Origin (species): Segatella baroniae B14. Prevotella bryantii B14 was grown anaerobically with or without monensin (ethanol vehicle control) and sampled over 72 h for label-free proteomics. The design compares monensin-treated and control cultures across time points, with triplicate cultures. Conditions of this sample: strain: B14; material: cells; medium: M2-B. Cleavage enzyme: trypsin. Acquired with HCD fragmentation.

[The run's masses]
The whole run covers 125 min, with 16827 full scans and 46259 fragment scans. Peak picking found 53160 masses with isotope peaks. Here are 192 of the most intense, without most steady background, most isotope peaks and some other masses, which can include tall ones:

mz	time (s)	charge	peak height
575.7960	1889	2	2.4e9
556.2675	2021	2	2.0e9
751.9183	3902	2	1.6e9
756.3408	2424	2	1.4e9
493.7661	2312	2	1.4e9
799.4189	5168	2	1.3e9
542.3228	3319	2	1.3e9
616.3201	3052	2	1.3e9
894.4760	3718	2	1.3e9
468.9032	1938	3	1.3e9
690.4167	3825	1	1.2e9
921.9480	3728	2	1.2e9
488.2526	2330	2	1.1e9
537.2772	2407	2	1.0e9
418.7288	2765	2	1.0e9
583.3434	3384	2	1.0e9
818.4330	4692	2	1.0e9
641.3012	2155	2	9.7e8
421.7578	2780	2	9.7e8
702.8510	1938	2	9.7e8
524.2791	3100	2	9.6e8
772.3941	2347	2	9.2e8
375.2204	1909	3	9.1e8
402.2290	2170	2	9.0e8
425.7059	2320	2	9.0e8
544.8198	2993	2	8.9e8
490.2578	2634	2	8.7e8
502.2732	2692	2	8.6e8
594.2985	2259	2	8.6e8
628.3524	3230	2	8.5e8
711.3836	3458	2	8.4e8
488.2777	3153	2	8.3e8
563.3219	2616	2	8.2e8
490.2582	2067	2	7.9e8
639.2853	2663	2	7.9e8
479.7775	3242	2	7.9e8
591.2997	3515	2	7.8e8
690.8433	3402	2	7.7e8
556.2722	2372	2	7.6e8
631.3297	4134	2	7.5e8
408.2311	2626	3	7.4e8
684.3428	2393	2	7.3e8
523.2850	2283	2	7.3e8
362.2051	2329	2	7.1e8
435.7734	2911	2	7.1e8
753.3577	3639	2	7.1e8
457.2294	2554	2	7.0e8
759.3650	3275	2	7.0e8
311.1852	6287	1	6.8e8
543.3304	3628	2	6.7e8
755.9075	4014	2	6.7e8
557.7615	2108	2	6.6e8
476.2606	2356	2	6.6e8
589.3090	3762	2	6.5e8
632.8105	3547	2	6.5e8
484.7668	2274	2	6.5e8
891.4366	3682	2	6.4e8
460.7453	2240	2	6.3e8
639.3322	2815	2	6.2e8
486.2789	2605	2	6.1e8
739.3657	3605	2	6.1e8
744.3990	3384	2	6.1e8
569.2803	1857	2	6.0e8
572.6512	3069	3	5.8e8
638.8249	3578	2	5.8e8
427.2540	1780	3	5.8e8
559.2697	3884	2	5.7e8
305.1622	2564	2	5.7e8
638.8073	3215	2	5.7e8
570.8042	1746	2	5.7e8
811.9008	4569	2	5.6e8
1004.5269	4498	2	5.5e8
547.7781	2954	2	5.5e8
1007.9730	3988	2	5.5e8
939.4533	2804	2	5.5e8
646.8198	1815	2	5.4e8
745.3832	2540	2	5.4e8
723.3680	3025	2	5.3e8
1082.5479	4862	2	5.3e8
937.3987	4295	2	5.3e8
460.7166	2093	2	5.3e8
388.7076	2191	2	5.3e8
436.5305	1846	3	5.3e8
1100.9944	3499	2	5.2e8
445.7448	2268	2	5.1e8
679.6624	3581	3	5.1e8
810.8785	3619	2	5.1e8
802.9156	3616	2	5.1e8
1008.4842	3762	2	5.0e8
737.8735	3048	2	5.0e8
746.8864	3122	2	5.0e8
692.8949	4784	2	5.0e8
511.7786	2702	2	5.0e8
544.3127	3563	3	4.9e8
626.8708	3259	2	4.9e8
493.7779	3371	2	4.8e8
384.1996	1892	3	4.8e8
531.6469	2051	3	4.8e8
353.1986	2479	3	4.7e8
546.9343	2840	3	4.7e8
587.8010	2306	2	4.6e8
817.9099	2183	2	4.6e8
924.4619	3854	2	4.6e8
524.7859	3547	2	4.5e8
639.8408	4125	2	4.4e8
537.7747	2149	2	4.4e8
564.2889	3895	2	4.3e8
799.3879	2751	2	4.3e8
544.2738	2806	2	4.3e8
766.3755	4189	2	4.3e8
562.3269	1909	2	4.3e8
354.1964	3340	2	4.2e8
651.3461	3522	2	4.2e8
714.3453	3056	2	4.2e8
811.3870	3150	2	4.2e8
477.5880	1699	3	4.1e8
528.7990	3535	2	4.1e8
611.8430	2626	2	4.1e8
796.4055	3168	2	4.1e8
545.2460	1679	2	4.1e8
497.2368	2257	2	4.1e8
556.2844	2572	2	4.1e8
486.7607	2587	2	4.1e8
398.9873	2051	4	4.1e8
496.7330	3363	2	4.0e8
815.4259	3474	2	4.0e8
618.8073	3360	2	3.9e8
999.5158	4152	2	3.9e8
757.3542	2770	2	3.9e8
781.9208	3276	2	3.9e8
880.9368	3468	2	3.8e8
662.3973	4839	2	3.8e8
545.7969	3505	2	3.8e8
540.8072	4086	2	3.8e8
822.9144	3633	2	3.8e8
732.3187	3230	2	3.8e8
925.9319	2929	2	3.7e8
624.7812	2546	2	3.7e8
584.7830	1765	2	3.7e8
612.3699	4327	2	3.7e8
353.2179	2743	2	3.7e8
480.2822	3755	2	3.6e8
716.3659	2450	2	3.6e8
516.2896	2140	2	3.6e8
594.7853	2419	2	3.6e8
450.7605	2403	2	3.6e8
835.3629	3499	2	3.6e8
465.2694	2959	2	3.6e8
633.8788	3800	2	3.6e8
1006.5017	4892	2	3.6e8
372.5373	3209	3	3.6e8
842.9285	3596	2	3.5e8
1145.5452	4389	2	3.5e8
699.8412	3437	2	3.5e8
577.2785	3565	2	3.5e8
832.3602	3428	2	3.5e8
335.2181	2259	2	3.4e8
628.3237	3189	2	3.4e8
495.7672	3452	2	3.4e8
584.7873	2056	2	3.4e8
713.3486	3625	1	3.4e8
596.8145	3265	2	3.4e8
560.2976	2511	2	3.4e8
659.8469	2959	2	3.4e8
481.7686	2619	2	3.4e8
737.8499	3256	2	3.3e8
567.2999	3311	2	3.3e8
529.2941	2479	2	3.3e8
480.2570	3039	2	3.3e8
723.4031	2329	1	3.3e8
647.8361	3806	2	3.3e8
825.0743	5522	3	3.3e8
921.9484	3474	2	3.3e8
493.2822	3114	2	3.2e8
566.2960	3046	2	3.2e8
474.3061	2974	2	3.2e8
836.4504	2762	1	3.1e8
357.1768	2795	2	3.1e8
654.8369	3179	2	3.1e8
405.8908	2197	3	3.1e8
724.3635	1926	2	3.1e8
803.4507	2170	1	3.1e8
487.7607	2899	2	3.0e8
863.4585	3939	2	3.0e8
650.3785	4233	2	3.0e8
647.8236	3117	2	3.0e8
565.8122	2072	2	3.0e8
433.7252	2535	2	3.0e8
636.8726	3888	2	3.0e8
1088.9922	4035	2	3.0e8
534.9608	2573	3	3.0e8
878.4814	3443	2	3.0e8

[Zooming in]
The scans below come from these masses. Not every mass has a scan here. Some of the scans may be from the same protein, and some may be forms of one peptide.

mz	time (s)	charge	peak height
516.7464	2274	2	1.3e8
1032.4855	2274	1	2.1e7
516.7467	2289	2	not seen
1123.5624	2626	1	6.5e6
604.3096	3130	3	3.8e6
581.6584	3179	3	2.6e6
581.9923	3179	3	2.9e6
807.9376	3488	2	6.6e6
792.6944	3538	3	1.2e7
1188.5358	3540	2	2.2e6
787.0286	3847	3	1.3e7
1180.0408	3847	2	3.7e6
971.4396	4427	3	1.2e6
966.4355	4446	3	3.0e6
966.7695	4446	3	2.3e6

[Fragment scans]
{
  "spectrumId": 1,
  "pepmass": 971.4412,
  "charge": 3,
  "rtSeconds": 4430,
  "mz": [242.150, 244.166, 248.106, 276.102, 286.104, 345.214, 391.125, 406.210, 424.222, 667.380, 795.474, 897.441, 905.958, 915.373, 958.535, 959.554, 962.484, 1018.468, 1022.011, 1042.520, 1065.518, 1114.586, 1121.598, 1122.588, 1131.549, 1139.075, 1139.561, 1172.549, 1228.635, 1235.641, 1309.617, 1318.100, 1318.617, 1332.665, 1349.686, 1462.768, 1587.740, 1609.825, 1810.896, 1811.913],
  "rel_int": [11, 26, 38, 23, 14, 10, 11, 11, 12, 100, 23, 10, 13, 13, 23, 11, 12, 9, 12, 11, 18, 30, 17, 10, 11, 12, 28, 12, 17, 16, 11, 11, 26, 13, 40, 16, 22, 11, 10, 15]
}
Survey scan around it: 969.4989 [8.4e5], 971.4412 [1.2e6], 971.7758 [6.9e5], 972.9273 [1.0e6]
Peak assignments:
- y2, 244.166
- y3, 345.214
- y7, 667.380
- y8, 795.474
- y9, 958.535
- y10, 1121.598
- y11, 1235.641
- y12, 1349.686
- y13, 1462.768
- y14, 1609.825
- y16, 1810.896
- y16(2+), 905.958
- y12-17, 1332.665
- y16-17(2+), 897.441
- internal PGPAT, 424.222
- y16 13C, 1811.913
Peptide: TC(cam)DGGEFSTM(ox)SNFINNYYKPGPATPK (confidence 90%)

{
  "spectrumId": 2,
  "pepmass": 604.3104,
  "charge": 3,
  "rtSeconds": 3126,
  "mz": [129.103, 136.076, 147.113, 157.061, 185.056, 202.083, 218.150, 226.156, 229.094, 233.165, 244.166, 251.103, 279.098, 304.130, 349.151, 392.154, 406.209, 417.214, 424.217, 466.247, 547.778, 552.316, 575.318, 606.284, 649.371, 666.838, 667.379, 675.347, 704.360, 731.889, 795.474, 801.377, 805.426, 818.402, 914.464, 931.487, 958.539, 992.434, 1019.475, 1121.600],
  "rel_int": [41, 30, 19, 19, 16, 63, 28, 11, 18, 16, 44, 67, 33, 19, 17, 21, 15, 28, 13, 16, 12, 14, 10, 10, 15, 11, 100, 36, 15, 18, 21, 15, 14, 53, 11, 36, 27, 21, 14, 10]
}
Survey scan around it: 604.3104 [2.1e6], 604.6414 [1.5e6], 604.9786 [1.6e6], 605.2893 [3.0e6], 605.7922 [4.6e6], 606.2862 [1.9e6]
Relative to scan 1, this peptide measures about 1101.39 Da lighter. Recurring here: scan 1's y2, y7, y8, y9 and y10.
Peak assignments:
- y1, 147.113
- y2, 244.166
- y7, 667.379
- y8, 795.474
- y9, 958.539
- y10, 1121.600
- y12(2+), 675.347
- y13(2+), 731.889
- y14(2+), 805.426
- b2, 202.083
- b3, 349.151
- y1-18, 129.103
- y2-18, 226.156
- y6-18, 552.316
- y7-18, 649.371
- y12-17(2+), 666.838
- b2-17, 185.056
- internal NN, 229.094
- internal NNY, 392.154
- internal PGPAT, 424.217
- Imm-Y, 136.076
Peptide: SNFINNYYKPGPATPK (confidence 99%)

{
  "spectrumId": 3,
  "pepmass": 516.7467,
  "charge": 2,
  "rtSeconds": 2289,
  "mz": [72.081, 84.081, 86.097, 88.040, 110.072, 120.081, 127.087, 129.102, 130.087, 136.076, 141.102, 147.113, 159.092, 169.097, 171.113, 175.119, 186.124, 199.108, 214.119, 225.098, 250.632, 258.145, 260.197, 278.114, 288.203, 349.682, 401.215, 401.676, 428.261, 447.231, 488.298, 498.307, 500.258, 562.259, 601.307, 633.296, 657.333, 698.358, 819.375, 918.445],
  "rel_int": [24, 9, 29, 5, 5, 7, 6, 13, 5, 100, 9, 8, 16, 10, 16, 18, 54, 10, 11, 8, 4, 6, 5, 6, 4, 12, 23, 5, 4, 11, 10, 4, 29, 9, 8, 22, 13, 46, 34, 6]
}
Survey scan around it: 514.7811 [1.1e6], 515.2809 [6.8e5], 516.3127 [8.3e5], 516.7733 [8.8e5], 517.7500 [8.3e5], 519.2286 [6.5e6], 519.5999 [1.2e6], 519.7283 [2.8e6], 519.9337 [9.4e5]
Peak assignments:
- y1, 175.119
- y4, 447.231
- y5, 562.259
- y6, 633.296
- y7, 819.375
- y8, 918.445
- b2, 214.119
- y7-17(2+), 401.676
- a2, 186.124
- Imm-V, 72.081
- Imm-D, 88.040
- Imm-W, 159.092
Peptide: NVWADNTGR (confidence 99%)

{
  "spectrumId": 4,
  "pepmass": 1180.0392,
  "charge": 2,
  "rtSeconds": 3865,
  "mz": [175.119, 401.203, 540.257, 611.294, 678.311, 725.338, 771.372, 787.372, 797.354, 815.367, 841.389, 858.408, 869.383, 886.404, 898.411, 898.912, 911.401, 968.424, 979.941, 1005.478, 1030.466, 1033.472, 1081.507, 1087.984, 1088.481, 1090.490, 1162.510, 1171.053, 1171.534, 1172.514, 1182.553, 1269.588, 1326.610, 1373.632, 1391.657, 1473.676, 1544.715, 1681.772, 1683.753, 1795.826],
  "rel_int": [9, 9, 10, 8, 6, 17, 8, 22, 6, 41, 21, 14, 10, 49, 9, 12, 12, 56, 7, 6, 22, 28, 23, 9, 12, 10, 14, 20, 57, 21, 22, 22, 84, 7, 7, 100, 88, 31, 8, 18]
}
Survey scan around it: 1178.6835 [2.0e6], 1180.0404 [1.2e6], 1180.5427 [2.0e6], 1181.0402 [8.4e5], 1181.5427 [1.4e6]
Peak assignments:
- y1, 175.119
- y4, 540.257
- y5, 611.294
- y6, 725.338
- y8, 911.401
- y9, 968.424
- y10, 1081.507
- y11, 1182.553
- y12, 1269.588
- y13, 1326.610
- y14, 1473.676
- y15, 1544.715
- y16, 1681.772
- y16(2+), 841.389
- y17, 1795.826
- y17(2+), 898.411
- y18(2+), 979.941
- y19(2+), 1030.466
- y20(2+), 1087.984
- b4, 401.203
- b6, 678.311
- b7, 815.367
- b8, 886.404
- b9, 1033.472
- b10, 1090.490
- b13, 1391.657
- b7-18, 797.354
- b8-17, 869.383
- a7, 787.372
- a8, 858.408
- a9, 1005.478
- p-17(2+), 1171.534
- y17(2+) 13C, 898.912
- y20(2+) 13C, 1088.481
Peptide: ALDTYNHAFGSTIGGENASFMR (confidence 99%)

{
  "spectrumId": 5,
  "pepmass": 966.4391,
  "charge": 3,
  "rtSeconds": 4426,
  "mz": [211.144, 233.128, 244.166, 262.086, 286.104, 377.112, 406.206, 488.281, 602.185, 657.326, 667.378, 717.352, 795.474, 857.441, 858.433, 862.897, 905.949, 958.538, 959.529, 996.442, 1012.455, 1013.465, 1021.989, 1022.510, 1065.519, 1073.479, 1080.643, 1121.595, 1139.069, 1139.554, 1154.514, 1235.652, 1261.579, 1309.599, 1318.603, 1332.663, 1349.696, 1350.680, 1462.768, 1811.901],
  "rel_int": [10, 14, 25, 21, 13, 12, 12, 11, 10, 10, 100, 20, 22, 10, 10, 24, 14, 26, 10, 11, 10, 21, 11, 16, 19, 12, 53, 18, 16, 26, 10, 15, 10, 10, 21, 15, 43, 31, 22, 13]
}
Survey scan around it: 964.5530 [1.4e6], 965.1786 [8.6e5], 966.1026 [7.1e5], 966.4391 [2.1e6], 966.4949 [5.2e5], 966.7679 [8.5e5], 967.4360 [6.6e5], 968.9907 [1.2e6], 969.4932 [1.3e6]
Peak assignments:
- y2, 244.166
- y7, 667.378
- y8, 795.474
- y9, 958.538
- y10, 1121.595
- y11, 1235.652
- y12, 1349.696
- y13, 1462.768
- y16(2+), 905.949
- y18(2+), 1021.989
- y19(2+), 1065.519
- y20(2+), 1139.069
- b2, 262.086
- b3, 377.112
- y12-17, 1332.663
- y24-17(2+), 1309.599
- b6-18, 602.185
Peptide: TC(cam)DGGEFSTMSNFINNYYKPGPATPK as its M+1 isotope (confidence 90%) or TC(cam)DGGEFSTMSN(deam)FINNYYKPGPATPK (confidence 5%)

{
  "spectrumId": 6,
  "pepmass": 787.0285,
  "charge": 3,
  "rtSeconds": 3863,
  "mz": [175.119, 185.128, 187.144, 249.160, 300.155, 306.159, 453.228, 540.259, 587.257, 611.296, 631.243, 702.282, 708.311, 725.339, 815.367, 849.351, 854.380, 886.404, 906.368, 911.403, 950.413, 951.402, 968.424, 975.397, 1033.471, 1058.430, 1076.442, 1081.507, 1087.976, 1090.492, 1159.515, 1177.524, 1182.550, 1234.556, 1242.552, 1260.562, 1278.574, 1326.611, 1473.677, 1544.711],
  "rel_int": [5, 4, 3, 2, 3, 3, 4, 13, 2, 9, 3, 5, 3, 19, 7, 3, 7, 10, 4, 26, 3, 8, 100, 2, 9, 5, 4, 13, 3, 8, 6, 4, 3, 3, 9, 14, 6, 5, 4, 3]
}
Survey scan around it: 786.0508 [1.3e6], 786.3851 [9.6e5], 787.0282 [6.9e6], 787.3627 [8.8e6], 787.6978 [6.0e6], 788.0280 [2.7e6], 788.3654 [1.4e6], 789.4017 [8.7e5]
The same neutral mass as scan 4, at another charge and at about the same time. The peaks in common include scan 4's y8, y9, y10, y11, y13, y14, y15 and y20(2+).
Peak assignments:
- y1, 175.119
- y2, 306.159
- y3, 453.228
- y4, 540.259
- y5, 611.296
- y6, 725.339
- y7, 854.380
- y8, 911.403
- y9, 968.424
- y10, 1081.507
- y11, 1182.550
- y13, 1326.611
- y14, 1473.677
- y15, 1544.711
- y20(2+), 1087.976
- b2, 185.128
- b3, 300.155
- b7, 815.367
- b8, 886.404
- b9, 1033.471
- b10, 1090.492
- b11, 1177.524
- b12, 1278.574
- y6-17, 708.311
- y9-18, 950.413
- y9-17, 951.402
- b11-18, 1159.515
- b12-18, 1260.562
Peptide: ALDTYNHAFGSTIGGENASFMR (confidence 99%)

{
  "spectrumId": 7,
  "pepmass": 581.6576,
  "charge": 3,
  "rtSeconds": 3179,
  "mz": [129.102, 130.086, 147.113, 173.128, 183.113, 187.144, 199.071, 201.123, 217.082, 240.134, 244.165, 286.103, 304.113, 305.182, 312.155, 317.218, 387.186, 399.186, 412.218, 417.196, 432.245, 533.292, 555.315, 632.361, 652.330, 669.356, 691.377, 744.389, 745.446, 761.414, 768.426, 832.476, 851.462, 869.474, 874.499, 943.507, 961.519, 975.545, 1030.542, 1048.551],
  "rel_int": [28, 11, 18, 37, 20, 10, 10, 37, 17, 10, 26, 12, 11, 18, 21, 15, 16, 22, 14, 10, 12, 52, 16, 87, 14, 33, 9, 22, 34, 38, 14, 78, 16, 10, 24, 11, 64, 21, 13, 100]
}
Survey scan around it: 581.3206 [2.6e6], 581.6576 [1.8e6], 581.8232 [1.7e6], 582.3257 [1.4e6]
Peak assignments:
- y1, 147.113
- y3, 305.182
- y7, 761.414
- y8, 874.499
- y9, 975.545
- b5, 555.315
- b6, 669.356
- b7, 768.426
- b8, 869.474
- y1-18, 129.102
- y1-17, 130.086
- y2-17, 201.123
- y7-17, 744.389
- b2-18, 240.134
- b6-17, 652.330
- b8-18, 851.462
- internal PTVN, 412.218
Peptide: KEPTVNVTIQNTISAK (confidence 90%)
Probably co-isolated: ISESIVTDAVK, 2+, precursor 581.32. Ions: y3 317.218, b4 417.196, y4 432.245, y5 533.292, y6 632.361, y7 745.446, y8 832.476, y9 961.519, y10 1048.551

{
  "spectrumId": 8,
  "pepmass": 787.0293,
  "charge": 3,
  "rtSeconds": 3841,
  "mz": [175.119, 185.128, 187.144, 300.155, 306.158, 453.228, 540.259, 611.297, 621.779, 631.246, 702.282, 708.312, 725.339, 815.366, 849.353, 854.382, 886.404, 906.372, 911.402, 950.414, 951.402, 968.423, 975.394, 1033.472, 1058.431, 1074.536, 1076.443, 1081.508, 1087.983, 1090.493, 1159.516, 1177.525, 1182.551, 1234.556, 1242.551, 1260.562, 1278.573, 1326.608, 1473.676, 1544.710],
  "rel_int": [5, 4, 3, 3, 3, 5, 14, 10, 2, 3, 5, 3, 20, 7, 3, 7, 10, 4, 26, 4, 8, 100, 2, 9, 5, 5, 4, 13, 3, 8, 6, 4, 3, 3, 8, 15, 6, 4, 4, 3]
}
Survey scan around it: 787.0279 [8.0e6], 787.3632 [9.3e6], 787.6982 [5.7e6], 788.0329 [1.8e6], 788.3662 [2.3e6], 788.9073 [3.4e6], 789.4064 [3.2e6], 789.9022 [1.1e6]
Same neutral mass as scan 4, at another charge and at about the same time. Shared peaks include that scan's y8, y9, y10, y11, y13, y14, y15 and y20(2+).
Peak assignments:
- y1, 175.119
- y2, 306.158
- y3, 453.228
- y4, 540.259
- y5, 611.297
- y6, 725.339
- y7, 854.382
- y8, 911.402
- y9, 968.423
- y10, 1081.508
- y11, 1182.551
- y13, 1326.608
- y14, 1473.676
- y15, 1544.710
- y20(2+), 1087.983
- b2, 185.128
- b3, 300.155
- b7, 815.366
- b8, 886.404
- b9, 1033.472
- b10, 1090.493
- b11, 1177.525
- b12, 1278.573
- y6-17, 708.312
- y9-18, 950.414
- y9-17, 951.402
- b11-18, 1159.516
- b12-18, 1260.562
Peptide: ALDTYNHAFGSTIGGENASFMR (confidence 99%)

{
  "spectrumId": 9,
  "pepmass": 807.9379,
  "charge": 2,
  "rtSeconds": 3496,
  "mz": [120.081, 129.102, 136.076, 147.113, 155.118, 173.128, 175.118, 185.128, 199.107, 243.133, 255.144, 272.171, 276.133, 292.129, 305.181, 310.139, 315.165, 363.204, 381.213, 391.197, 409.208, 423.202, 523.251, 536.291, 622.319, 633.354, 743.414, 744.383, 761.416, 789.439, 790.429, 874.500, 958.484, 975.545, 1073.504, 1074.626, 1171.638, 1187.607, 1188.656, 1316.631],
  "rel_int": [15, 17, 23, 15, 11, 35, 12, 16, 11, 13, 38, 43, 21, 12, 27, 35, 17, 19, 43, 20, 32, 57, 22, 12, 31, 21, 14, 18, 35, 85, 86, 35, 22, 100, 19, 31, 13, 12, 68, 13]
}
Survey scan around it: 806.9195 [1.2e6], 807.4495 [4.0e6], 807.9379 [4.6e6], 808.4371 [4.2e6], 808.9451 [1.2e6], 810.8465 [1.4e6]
Against scan 7, this peptide measures about 128.09 Da lighter. Shared peaks include scan 7's y1, y3, y7, y8 and y9.
Peak assignments:
- y1, 147.113
- y3, 305.181
- y6, 633.354
- y7, 761.416
- y7(2+), 381.213
- y8, 874.500
- y9, 975.545
- y11, 1188.656
- y14(2+), 743.414
- y1-18, 129.102
- y7-17, 744.383
- y11-17, 1171.638
- b3-18, 310.139
- b4-18, 409.208
- b5-18, 523.251
- b6-18, 622.319
- a2, 199.107
- internal TVN, 315.165
Peptide: EPTVNVTIQNTISAK (confidence 99%)

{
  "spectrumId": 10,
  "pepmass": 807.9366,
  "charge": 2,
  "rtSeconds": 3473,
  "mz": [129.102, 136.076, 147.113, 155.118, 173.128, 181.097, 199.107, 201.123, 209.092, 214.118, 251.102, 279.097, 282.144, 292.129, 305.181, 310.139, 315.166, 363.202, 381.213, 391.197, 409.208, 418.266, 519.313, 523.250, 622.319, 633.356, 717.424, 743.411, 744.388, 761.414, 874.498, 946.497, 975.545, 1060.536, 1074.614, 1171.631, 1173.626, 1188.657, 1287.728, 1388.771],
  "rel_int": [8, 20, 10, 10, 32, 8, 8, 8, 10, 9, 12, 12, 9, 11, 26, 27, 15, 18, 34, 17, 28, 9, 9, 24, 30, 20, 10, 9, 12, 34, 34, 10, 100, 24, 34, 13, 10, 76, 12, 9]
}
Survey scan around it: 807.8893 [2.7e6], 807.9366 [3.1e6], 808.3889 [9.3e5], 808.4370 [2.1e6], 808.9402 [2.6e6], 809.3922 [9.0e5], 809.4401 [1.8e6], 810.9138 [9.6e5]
The same precursor as scan 9 and at about the same time. Recurring here: scan 9's y3, y6, y7, y7(2+), y8, y9, y11 and y14(2+).
Peak assignments:
- y1, 147.113
- y3, 305.181
- y4, 418.266
- y5, 519.313
- y6, 633.356
- y7, 761.414
- y7(2+), 381.213
- y8, 874.498
- y9, 975.545
- y10, 1074.614
- y11, 1188.657
- y12, 1287.728
- y13, 1388.771
- y14(2+), 743.411
- y1-18, 129.102
- y2-17, 201.123
- y7-17, 744.388
- y11-17, 1171.631
- b2-18, 209.092
- b3-18, 310.139
- b4-18, 409.208
- b5-18, 523.250
- b6-18, 622.319
- a2, 199.107
- internal VN, 214.118
- internal TVN, 315.166
Peptide: EPTVNVTIQNTISAK (confidence 99%)
Probably co-isolated: DYYLNNDSATVAIR, 2+, precursor 807.89. Ions: b2 279.097, y7 717.424, y9 946.497, y10 1060.536, y11 1173.626

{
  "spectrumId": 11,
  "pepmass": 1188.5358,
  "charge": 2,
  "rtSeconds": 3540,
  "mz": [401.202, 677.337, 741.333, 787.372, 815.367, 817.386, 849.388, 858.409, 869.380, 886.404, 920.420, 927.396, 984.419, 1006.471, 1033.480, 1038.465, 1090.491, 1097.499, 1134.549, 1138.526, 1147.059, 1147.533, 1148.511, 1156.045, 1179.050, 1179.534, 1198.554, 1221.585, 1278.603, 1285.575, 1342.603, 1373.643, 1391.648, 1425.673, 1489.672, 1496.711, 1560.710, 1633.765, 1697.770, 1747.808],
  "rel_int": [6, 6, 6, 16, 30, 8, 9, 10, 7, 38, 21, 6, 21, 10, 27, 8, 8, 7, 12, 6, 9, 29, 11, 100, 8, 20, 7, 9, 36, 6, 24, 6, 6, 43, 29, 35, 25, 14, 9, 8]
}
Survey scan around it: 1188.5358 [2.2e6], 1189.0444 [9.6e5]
Peak assignments:
- y6, 741.333
- y8, 927.396
- y9, 984.419
- y10, 1097.499
- y11, 1198.554
- y12, 1285.575
- y13, 1342.603
- y14, 1489.672
- y15, 1560.710
- y16, 1697.770
- y16(2+), 849.388
- y19(2+), 1038.465
- b4, 401.202
- b7, 815.367
- b8, 886.404
- b9, 1033.480
- b10, 1090.491
- b13, 1391.648
- y6-64, 677.337
- y9-64, 920.420
- y11-64, 1134.549
- y12-64, 1221.585
- y13-64, 1278.603
- y14-64, 1425.673
- y15-64, 1496.711
- y16-64, 1633.765
- y16-64(2+), 817.386
- y17-64, 1747.808
- y19-64(2+), 1006.471
- b8-17, 869.380
- b13-18, 1373.643
- a7, 787.372
- a8, 858.409
- p-64(2+), 1156.045
- p-17(2+), 1179.534
Peptide: ALDTYNHAFGSTIGGENASFM(ox)R as its M+1 isotope (confidence 99%)

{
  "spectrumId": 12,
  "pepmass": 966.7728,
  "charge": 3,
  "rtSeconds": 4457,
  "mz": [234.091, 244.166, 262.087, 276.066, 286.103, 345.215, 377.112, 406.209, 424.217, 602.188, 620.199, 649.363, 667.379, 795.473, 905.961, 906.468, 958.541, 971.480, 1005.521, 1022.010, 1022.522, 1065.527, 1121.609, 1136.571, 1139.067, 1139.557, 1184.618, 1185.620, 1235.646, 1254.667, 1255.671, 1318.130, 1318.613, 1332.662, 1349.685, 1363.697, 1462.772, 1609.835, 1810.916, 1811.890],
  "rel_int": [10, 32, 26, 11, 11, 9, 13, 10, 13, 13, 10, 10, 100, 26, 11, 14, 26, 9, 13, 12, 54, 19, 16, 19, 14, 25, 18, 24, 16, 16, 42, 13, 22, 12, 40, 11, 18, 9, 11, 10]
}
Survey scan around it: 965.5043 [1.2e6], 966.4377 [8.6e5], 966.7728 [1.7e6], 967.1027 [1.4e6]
Peak assignments:
- y2, 244.166
- y3, 345.215
- y7, 667.379
- y8, 795.473
- y9, 958.541
- y10, 1121.609
- y11, 1235.646
- y12, 1349.685
- y13, 1462.772
- y14, 1609.835
- y16, 1810.916
- y16(2+), 905.961
- y17(2+), 971.480
- y18(2+), 1022.010
- y19(2+), 1065.527
- y20(2+), 1139.067
- b2, 262.087
- b3, 377.112
- b6, 620.199
- y7-18, 649.363
- y12-17, 1332.662
- b6-18, 602.188
- a2, 234.091
- internal C(cam)D, 276.066
- internal PGPAT, 424.217
- y16(2+) 13C, 906.468
Peptide: TC(cam)DGGEFSTMSNFINNYYKPGPATPK as its M+2 isotope (confidence 99%)

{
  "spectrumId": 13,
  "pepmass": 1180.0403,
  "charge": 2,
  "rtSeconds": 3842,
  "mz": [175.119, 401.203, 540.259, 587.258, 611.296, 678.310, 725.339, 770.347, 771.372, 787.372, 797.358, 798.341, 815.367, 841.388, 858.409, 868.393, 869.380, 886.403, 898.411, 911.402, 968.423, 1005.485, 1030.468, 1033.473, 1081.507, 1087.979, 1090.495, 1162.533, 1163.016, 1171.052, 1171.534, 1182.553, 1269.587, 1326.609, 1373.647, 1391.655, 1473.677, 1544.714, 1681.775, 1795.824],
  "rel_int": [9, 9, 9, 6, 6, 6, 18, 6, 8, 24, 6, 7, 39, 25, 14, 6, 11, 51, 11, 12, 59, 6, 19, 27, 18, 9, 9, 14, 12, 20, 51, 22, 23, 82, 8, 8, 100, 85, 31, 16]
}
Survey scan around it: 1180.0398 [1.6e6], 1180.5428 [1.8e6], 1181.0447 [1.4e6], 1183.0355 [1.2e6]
The same neutral mass as scan 8, in a different charge state and at about the same time. Shared peaks include scan 8's y8, y9, y10, y11, y13, y14, y15 and y20(2+).
Peak assignments:
- y1, 175.119
- y4, 540.259
- y5, 611.296
- y6, 725.339
- y8, 911.402
- y9, 968.423
- y10, 1081.507
- y11, 1182.553
- y12, 1269.587
- y13, 1326.609
- y14, 1473.677
- y15, 1544.714
- y16, 1681.775
- y16(2+), 841.388
- y17, 1795.824
- y17(2+), 898.411
- y19(2+), 1030.468
- y20(2+), 1087.979
- b4, 401.203
- b6, 678.310
- b7, 815.367
- b8, 886.403
- b9, 1033.473
- b10, 1090.495
- b13, 1391.655
- b7-18, 797.358
- b7-17, 798.341
- b8-18, 868.393
- b8-17, 869.380
- b13-18, 1373.647
- a7, 787.372
- a8, 858.409
- p-17(2+), 1171.534
Peptide: ALDTYNHAFGSTIGGENASFMR (confidence 99%)

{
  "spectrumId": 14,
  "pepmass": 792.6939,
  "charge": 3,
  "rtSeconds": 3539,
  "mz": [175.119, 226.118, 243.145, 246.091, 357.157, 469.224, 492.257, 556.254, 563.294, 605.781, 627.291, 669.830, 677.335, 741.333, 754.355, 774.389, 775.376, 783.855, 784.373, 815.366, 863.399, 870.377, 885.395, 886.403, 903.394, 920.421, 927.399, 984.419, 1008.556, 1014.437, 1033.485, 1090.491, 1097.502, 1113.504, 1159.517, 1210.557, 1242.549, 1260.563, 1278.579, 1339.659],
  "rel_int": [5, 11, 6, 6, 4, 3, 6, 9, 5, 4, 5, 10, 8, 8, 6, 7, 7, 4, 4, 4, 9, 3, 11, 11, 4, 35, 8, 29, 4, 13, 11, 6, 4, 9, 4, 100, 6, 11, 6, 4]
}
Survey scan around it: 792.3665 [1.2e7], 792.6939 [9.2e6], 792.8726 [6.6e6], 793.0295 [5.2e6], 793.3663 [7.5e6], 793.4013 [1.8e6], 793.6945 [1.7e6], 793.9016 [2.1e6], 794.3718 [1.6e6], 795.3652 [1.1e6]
Peak assignments:
- y1, 175.119
- y3, 469.224
- y4, 556.254
- y5, 627.291
- y6, 741.333
- y7, 870.377
- y8, 927.399
- y9, 984.419
- y10, 1097.502
- b7, 815.366
- b8, 886.403
- b10, 1090.491
- b12, 1278.579
- y4-64, 492.257
- y5-64, 563.294
- y6-64, 677.335
- y8-64, 863.399
- y9-64, 920.421
- b11-18, 1159.517
- b12-18, 1260.563
Peptide: ALDTYNHAFGSTIGGENASFM(ox)R as its M+1 isotope (confidence 99%)

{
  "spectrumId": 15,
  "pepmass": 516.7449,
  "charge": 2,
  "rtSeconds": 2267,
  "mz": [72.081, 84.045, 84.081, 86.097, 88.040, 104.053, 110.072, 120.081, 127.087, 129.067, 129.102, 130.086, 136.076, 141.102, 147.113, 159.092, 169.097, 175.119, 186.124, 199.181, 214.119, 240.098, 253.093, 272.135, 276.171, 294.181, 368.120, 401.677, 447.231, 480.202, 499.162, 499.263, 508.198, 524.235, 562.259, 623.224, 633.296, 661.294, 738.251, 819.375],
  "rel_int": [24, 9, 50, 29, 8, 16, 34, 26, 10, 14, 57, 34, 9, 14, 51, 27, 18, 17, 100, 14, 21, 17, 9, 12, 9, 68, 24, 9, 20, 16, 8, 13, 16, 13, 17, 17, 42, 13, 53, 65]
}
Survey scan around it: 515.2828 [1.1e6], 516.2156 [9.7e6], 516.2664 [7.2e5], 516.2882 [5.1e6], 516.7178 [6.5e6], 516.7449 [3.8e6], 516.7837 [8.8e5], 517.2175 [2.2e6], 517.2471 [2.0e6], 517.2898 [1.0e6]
The same precursor as scan 3 and at about the same time. Recurring here: scan 3's b2, y1, y4, y5, y6 and y7.
Peak assignments:
- y1, 175.119
- y4, 447.231
- y5, 562.259
- y6, 633.296
- y7, 819.375
- b2, 214.119
- y7-17(2+), 401.677
- a2, 186.124
- Imm-V, 72.081
- Imm-D, 88.040
- Imm-W, 159.092
Peptide: NVWADNTGR (confidence 99%)

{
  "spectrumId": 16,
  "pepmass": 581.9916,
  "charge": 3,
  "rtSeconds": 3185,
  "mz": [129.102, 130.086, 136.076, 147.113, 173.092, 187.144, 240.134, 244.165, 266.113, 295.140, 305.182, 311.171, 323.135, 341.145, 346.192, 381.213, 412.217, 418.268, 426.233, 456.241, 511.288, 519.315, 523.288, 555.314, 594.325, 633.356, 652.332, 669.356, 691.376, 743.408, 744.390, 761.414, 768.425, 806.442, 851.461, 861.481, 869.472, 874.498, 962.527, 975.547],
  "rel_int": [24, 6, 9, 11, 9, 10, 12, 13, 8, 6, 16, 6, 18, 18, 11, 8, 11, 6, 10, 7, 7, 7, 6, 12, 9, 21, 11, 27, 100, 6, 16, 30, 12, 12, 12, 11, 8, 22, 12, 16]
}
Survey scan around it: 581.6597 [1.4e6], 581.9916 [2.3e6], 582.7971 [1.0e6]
Peak assignments:
- y1, 147.113
- y3, 305.182
- y4, 418.268
- y5, 519.315
- y6, 633.356
- y7, 761.414
- y7(2+), 381.213
- y8, 874.498
- y9, 975.547
- b4, 456.241
- b5, 555.314
- b6, 669.356
- b7, 768.425
- b8, 869.472
- y1-18, 129.102
- y1-17, 130.086
- y7-17, 744.390
- b2-18, 240.134
- b6-17, 652.332
- b8-18, 851.461
- b8-18(2+), 426.233
- internal PTVN, 412.217
- internal PTVNV, 511.288
Peptide: KEPTVNVTIQNTISAK as its M+1 isotope (confidence 99%)

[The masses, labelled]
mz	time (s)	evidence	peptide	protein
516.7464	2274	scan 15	NVWADNTGR	Uncharacterized protein (D8DW09)
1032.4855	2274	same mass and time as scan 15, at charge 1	NVWADNTGR	Uncharacterized protein (D8DW09)
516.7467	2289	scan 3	NVWADNTGR	Uncharacterized protein (D8DW09)
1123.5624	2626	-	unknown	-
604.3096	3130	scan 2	SNFINNYYKPGPATPK	Uncharacterized protein (D8DW09)
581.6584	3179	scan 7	KEPTVNVTIQNTISAK	Uncharacterized protein (D8DW09)
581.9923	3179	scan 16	KEPTVNVTIQNTISAK as its M+1 isotope	Uncharacterized protein (D8DW09)
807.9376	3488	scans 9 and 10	EPTVNVTIQNTISAK	Uncharacterized protein (D8DW09)
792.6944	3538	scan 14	ALDTYNHAFGSTIGGENASFM(ox)R as its M+1 isotope	Uncharacterized protein (D8DW09)
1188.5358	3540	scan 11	ALDTYNHAFGSTIGGENASFM(ox)R as its M+1 isotope	Uncharacterized protein (D8DW09)
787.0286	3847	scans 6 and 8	ALDTYNHAFGSTIGGENASFMR	Uncharacterized protein (D8DW09)
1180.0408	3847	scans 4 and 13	ALDTYNHAFGSTIGGENASFMR	Uncharacterized protein (D8DW09)
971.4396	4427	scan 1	TC(cam)DGGEFSTM(ox)SNFINNYYKPGPATPK	Uncharacterized protein (D8DW09)
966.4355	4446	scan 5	TC(cam)DGGEFSTMSNFINNYYKPGPATPK as its M+1 isotope	Uncharacterized protein (D8DW09)
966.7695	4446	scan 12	TC(cam)DGGEFSTMSNFINNYYKPGPATPK as its M+2 isotope	Uncharacterized protein (D8DW09)

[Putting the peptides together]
- Scans 1, 2, 3, 4, 5, 6, 7, 8, 9, 10, 11, 12, 13, 14, 15 and 16: 6 peptides of Uncharacterized protein (PBR_1730, D8DW09, Segatella baroniae). These scans cover residues 236-282 and 306-331 of its 579 residues.